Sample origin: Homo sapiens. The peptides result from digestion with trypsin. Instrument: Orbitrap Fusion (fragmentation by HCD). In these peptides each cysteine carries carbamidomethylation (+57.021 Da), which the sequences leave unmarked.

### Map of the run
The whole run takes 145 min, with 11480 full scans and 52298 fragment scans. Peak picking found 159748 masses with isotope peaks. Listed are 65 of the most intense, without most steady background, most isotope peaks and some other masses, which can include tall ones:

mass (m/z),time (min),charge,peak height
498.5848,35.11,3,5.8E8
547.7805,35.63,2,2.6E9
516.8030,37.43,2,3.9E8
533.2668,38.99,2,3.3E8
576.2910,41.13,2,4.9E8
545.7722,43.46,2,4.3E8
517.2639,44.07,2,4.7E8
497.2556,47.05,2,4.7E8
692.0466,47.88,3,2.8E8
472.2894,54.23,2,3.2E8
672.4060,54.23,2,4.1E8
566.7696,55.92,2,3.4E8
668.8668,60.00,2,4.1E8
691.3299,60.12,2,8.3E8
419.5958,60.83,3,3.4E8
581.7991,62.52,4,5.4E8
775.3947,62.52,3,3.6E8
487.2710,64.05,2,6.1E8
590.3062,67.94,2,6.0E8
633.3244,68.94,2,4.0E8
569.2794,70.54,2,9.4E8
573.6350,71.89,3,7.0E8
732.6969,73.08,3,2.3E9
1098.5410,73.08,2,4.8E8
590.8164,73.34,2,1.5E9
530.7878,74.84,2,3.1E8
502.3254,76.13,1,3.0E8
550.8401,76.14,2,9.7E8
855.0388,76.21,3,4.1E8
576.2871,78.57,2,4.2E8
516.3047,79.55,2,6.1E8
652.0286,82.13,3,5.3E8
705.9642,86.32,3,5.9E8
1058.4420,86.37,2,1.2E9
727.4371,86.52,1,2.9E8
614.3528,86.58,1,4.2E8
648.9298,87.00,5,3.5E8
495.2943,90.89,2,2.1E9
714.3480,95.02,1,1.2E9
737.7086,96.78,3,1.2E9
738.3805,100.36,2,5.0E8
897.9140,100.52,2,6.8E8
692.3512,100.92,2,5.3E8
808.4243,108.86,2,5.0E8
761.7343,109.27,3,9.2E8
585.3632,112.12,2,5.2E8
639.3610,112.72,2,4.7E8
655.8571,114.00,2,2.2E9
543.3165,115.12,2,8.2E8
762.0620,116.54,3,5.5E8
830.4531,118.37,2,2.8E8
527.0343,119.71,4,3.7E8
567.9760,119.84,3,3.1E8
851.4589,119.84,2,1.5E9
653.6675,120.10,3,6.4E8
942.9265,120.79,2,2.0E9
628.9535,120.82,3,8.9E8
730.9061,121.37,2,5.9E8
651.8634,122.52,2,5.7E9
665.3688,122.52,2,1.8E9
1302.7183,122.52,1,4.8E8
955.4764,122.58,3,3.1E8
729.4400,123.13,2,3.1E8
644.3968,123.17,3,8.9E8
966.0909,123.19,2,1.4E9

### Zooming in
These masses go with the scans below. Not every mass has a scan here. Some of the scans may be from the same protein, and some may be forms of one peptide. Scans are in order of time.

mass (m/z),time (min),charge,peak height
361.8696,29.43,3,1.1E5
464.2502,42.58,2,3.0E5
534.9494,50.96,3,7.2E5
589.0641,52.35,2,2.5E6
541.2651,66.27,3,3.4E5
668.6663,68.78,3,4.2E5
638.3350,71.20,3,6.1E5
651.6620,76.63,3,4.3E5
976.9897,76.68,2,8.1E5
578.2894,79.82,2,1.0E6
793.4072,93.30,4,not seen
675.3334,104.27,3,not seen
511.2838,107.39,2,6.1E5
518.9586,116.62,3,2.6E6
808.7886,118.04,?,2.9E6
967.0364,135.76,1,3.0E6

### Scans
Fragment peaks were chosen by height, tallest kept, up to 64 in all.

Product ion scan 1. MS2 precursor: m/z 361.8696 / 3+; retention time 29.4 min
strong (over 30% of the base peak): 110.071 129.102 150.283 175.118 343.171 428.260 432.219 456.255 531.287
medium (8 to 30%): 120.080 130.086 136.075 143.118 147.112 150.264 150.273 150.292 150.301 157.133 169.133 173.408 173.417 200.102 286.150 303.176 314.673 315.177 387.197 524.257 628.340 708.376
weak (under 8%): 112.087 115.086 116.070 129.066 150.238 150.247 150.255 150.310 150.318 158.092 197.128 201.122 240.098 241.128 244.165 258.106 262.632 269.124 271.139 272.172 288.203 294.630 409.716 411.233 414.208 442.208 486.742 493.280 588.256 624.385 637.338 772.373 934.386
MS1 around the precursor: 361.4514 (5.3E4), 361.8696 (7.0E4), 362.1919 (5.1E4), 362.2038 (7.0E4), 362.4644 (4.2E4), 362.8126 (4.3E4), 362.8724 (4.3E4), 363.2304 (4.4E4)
Candidates: {"REGLPVEQR": "99%"}
What each peak is:
y1	175.118
y2	303.176
y3	432.219
y4	531.287
y5	628.340
y5++	314.673
b2	286.150
b3	343.171
b4	456.255
y1-NH3	158.092
y3-H2O	414.208
b2-NH3	269.124
a3	315.177
a4	428.260
internal PV-CO	169.133
internal PV	197.128
internal EQ-H2O	240.098
internal EQ	258.106
imm. R-NH3	112.087

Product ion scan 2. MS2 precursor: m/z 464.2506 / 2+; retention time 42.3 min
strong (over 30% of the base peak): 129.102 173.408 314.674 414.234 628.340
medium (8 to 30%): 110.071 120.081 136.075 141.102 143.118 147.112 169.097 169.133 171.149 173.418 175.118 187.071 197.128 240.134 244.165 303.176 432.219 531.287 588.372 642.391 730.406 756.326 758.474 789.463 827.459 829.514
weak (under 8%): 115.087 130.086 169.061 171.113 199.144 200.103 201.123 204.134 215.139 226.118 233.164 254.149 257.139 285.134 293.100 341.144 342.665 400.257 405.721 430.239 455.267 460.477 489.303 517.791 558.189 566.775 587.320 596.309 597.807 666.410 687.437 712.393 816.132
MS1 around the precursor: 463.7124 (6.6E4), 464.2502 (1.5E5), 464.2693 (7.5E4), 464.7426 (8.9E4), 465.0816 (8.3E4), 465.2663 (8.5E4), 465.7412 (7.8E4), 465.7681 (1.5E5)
Relative to scan 1, the neutral mass is about 156.10 Da lighter. Recurring here: that scan's y1, y2, y3, y4, y5 and y5++. Shifted by that mass: that scan's b3 to 187.071 (b2 here).
Candidates: {"EGLPVEQR": "99%"}
What each peak is:
y1	175.118
y2	303.176
y3	432.219
y4	531.287
y5	628.340
y5++	314.674
b2	187.071
y4-H2O++	257.139
b2-H2O	169.061

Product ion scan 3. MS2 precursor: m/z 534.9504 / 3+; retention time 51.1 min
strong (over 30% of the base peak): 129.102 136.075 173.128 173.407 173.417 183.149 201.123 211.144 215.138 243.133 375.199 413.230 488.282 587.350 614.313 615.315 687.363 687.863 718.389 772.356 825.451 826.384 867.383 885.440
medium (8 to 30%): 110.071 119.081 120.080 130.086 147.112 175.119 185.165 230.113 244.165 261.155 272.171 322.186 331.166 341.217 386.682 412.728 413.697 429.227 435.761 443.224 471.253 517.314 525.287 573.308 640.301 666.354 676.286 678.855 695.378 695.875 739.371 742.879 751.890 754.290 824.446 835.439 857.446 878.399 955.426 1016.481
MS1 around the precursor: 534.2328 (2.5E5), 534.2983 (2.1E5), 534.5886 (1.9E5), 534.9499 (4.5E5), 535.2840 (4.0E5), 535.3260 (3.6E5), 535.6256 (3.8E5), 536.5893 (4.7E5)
Candidates: {"TQEREQIMVLNNK": "99%"}
What each peak is:
y1	147.112
y2	261.155
y3	375.199
y4	488.282
y5	587.350
y6	718.389
y11++	687.363
b2	230.113
b6	772.356
b6++	386.682
b7	885.440
b7++	443.224
b8	1016.481
y1-H2O	129.102
y1-NH3	130.086
y4-NH3	471.253
y11-NH3++	678.855
y12-NH3++	742.879
a7	857.446
y11++ isotope	687.863

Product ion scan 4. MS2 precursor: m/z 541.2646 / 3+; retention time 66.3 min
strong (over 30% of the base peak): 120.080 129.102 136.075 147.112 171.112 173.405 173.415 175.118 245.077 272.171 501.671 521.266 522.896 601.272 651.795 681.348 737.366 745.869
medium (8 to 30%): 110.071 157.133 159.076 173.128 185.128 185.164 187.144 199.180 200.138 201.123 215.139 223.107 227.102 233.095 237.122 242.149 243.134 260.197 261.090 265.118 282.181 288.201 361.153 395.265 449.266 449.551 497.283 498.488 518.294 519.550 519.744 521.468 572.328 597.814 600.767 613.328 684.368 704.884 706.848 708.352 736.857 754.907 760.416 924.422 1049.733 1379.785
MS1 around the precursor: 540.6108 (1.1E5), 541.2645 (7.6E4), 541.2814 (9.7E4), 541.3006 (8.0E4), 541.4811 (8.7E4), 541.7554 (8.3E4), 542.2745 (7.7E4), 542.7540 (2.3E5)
Candidates: {"MEDETQKELETLR": "99%"}
What each peak is:
y1	175.118
y2	288.201
y4	518.294
y6	760.416
y11++	681.348
y12++	745.869
b2	261.090
y12-H2O++	736.857
a2	233.095

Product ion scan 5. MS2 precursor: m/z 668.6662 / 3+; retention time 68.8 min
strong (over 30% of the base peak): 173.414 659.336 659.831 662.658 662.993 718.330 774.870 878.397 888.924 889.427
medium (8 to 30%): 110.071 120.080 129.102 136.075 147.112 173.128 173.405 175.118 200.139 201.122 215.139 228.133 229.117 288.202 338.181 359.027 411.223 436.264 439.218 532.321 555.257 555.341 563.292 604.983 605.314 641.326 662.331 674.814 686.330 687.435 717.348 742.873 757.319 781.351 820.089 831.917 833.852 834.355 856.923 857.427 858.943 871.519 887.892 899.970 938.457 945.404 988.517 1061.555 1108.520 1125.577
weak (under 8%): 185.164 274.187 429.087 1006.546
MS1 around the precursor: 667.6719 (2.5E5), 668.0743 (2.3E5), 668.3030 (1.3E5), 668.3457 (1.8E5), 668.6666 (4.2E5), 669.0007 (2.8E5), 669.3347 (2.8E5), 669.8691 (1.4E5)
Candidates: {"QVDLLSAEQM[Oxidation]RQN[Deamidated]AEVR": "70%", "QVDLLSAEQM[Oxidation]RQ[Deamidated]NAEVR": "25%"}
Positional isomers that this scan does not fully resolve.
What each peak is (first sequence):
y1	175.118
y2	274.187
y6	717.348
y11++	674.814
y12++	718.330
y13++	774.870
y15++	888.924
y16++	938.457
b2	228.133
y12-CH4SO++	686.330
y13-CH4SO++	742.873
y15-CH4SO++	856.923
b4-NH3	439.218
a2	200.139
prec-H2O+++	662.658
prec-NH3+++	662.993
y15-CH4SO++ isotope	857.427
y15++ isotope	889.427

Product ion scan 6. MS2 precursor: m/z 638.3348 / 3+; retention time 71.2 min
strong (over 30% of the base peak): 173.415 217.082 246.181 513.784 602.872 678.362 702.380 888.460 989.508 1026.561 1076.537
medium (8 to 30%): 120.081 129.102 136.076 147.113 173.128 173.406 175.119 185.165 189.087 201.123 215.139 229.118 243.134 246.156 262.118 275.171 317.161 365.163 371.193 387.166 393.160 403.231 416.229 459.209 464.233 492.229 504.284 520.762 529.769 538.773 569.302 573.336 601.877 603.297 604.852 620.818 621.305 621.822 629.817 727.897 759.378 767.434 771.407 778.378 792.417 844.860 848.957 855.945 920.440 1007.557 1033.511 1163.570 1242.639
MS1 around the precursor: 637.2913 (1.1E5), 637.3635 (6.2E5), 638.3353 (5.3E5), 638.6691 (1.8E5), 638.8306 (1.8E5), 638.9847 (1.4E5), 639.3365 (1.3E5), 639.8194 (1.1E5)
Candidates: {"SEIEVISEPPEEKVTAR": "99%"}
What each peak is:
y1	175.119
y2	246.156
y9	1026.561
y9++	513.784
y11	1242.639
y11++	621.822
y12++	678.362
y13++	727.897
y14++	792.417
y15++	848.957
b2	217.082
b4	459.209
y10-H2O++	569.302
a2	189.087
Another precursor seems to contribute: LSSTWEGIQAGK/2 at m/z 638.83, with y1 147.113, b2 201.123, y3 275.171, y4 403.231, y6 573.336, y7 702.380, y8 888.460, y9 989.508, y10 1076.537, y11 1163.570

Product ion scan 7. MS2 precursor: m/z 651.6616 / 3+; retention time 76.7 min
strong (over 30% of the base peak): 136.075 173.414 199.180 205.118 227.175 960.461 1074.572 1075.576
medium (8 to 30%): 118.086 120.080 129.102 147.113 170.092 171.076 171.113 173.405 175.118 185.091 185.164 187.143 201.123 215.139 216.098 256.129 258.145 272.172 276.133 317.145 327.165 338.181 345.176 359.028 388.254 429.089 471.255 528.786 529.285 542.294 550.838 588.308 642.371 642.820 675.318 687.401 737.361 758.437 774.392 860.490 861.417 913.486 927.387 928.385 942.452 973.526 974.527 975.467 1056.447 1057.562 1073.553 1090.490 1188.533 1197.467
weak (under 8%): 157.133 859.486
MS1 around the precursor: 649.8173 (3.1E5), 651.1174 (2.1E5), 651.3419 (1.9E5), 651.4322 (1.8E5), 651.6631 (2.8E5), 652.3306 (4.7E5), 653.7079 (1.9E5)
Candidates: {"KENVATTDTLESTTVGTSV": "90%"}
What each peak is:
y1	118.086
y2	205.118
b2	258.145
b4	471.255
b5	542.294
b9	960.461
b10	1073.553
y4-H2O	345.176
b9-H2O	942.452
b14-H2O++	737.361

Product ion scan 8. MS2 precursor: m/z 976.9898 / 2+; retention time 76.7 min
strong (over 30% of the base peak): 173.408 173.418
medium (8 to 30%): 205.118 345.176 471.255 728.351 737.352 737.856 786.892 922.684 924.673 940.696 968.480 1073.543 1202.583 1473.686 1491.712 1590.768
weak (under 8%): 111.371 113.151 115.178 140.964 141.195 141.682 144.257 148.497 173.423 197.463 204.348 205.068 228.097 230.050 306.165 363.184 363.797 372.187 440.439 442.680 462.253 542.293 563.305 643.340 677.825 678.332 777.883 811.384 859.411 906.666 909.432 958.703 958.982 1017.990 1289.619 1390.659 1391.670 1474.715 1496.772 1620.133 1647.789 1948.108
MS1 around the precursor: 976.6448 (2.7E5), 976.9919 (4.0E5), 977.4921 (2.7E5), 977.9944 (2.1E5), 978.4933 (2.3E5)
The same neutral mass as scan 7, in a different charge state and at about the same time. Recurring here: scan 7's b4, b5, b10 and y2.
Candidates: {"KENVATTDTLESTTVGTSV": "99%"}
What each peak is:
y2	205.118
y3	306.165
y4	363.184
y5	462.253
y6	563.305
b3	372.187
b4	471.255
b5	542.293
b6	643.340
b8	859.411
b10	1073.543
b11	1202.583
b12	1289.619
b13	1390.659
b14	1491.712
b15	1590.768
b16	1647.789
y4-H2O	345.176
b14-H2O	1473.686
b14-H2O++	737.352
b14-NH3++	737.856
b15-H2O++	786.892
b18-H2O++	909.432
prec-NH3++	968.480
b13 isotope	1391.670

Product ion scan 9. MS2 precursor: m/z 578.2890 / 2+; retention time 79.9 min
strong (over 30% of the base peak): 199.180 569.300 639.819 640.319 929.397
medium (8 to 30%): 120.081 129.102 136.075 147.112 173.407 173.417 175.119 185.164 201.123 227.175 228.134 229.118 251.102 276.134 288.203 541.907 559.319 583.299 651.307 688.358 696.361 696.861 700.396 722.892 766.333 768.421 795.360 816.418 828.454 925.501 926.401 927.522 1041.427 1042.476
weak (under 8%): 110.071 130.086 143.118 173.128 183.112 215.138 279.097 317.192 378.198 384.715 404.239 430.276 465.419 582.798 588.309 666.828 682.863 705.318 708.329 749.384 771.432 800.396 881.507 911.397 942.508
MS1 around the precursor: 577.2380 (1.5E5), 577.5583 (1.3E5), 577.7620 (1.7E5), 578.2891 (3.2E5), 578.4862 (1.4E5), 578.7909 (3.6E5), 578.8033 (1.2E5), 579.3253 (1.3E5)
Candidates: {"LIYDSWSSGK": "99%"}
What each peak is:
y1	147.112
y4	378.198
y6	651.307
y7	766.333
y8	929.397
y9	1042.476
b2	227.175
y1-H2O	129.102
y1-NH3	130.086
a2	199.180
imm. Y	136.075

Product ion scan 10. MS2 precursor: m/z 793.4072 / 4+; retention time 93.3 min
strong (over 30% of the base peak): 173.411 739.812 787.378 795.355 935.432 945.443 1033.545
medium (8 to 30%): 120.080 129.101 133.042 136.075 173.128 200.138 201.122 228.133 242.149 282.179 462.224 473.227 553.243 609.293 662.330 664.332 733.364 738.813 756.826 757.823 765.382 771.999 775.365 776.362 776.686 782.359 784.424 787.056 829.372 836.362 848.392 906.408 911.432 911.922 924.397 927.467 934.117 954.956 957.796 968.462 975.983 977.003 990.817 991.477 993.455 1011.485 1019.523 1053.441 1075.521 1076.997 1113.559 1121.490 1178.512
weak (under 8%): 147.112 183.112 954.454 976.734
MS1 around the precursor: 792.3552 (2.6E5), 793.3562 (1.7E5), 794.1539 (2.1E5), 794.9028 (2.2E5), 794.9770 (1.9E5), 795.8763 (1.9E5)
Candidates: {"VTVAGLAGKDPVQCSRDVVICPDASLEDAK": "90%"}
What each peak is:
y1	147.112
y4	462.224
y6	662.330
y7	733.364
y8	848.392
y9	945.443
y9++	473.227
y10++	553.243
y26+++	934.117
y27+++	957.796
y28+++	990.817
b2	201.122
b18++	927.467
b19++	977.003
b20++	1033.545
b21++	1113.559
y1-H2O	129.101
y2-H2O	200.138
b2-H2O	183.112
b3-H2O	282.179
a2	173.128
internal VAG	228.133
internal AGL	242.149
imm. C(cam)	133.042

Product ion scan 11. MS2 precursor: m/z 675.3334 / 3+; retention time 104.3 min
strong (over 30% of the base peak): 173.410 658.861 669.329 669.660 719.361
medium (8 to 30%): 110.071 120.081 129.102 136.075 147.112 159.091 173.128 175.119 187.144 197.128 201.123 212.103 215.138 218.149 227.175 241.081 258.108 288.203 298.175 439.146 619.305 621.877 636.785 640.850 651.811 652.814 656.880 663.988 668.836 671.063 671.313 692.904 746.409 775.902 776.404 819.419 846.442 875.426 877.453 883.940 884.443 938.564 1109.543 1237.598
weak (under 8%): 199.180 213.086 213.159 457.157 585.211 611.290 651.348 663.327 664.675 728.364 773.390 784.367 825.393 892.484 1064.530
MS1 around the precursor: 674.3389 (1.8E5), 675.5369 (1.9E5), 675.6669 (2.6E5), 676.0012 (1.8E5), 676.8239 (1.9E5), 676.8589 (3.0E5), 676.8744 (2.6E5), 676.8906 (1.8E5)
Candidates: {"QEESITVQTMMNTLRDK": "99%"}
What each peak is:
y1	147.112
y6	746.409
y7	877.453
y9	1109.543
y10	1237.598
y10++	619.305
y11++	668.836
y12++	719.361
y13++	775.902
y14++	819.419
y15++	883.940
b2	258.108
y1-H2O	129.102
y15-NH3++	875.426
b2-NH3	241.081
b4-NH3	457.157
prec-H2O+++	669.329
prec-NH3+++	669.660
y13++ isotope	776.404
y15++ isotope	884.443

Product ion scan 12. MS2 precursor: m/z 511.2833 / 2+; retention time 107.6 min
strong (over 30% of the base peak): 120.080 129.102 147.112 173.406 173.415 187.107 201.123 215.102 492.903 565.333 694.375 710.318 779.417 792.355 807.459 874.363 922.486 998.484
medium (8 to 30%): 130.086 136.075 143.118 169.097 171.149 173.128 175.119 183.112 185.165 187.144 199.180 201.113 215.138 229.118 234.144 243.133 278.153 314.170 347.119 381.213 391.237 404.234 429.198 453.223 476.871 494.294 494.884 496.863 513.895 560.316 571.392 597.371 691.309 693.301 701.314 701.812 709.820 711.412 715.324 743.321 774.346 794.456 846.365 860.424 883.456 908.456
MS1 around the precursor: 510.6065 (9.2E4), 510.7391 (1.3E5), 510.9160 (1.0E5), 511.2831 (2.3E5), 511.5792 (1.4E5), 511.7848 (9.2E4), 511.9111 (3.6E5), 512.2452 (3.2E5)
Candidates: {"VDIEAIFSK": "99%"}
What each peak is:
y1	147.112
y2	234.144
y3	381.213
y4	494.294
y5	565.333
y6	694.375
y7	807.459
y7++	404.234
y8	922.486
b2	215.102
y1-H2O	129.102
y1-NH3	130.086
a2	187.107
internal IEA	314.170
internal DIEA	429.198
imm. F	120.080

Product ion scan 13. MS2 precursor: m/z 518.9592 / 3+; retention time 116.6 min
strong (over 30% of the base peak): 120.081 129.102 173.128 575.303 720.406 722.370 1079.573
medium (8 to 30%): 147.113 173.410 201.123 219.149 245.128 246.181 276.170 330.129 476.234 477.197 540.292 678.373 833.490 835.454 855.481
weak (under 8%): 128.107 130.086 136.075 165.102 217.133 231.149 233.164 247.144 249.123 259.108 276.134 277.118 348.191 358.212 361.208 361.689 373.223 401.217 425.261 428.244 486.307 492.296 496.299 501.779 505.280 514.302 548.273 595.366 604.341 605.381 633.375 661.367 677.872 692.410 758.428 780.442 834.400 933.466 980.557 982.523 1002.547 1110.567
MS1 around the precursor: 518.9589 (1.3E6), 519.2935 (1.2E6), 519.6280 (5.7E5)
Candidates: {"SIFKPFIFVDDVK": "99%"}
What each peak is:
y1	147.113
y2	246.181
y3	361.208
y4	476.234
y5	575.303
y6	722.370
y6++	361.689
y7	835.454
y8	982.523
y9	1079.573
y9++	540.292
y10++	604.341
y11++	677.872
b2	201.123
b3	348.191
b6	720.406
b7	833.490
b8	980.557
y1-H2O	129.102
y1-NH3	130.086
a2	173.128
a6	692.410
internal PF-CO	217.133
internal FV-CO	219.149
internal PF	245.128
internal FV	247.144
internal FK	276.170
internal VDD	330.129
internal PFI	358.212
internal FKP	373.223
internal FVDD	477.197
internal IFKP	486.307
internal PFIF	505.280
imm. F	120.081
y11++ isotope	678.373

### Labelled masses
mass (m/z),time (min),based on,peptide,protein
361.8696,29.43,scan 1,REGLPVEQR,FTO
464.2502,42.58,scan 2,EGLPVEQR,FTO
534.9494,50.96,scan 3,TQEREQIMVLNNK,"KRT77 (or a close relative), a contaminant"
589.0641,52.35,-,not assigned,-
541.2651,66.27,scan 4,MEDETQKELETLR,PITPNB
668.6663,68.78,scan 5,QVDLLSAEQM[Oxidation]RQN[Deamidated]AEVR (site uncertain),"KRT77 (or a close relative), a contaminant"
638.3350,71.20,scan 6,SEIEVISEPPEEKVTAR,SRGAP2
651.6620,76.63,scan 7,KENVATTDTLESTTVGTSV,KARS1
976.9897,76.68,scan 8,KENVATTDTLESTTVGTSV,KARS1
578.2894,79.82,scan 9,LIYDSWSSGK,CRYM
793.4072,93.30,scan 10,VTVAGLAGKDPVQCSRDVVICPDASLEDAK,PARK7
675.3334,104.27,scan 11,QEESITVQTMMNTLRDK,SCRN1
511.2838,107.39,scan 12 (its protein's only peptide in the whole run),VDIEAIFSK,RALYL (rests on one peptide)
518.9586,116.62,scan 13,SIFKPFIFVDDVK,SCRN1
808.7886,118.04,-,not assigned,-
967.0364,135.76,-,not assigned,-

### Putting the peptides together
- Scans 1 and 2: 2 peptides of Alpha-ketoglutarate-dependent dioxygenase FTO (FTO, Q9C0B1). These scans cover residues 423-431 of its 505 residues.
- Scans 3 and 5: 2 peptides of Keratin, type II cytoskeletal 1b (KRT77, Q7Z794), a common contaminant. These scans cover residues 162-174 and 225-241 of its 578 residues.
- Scans 11 and 13: 2 peptides of Secernin-1 (SCRN1, Q12765). These scans cover residues 245-261 and 303-315 of its 414 residues.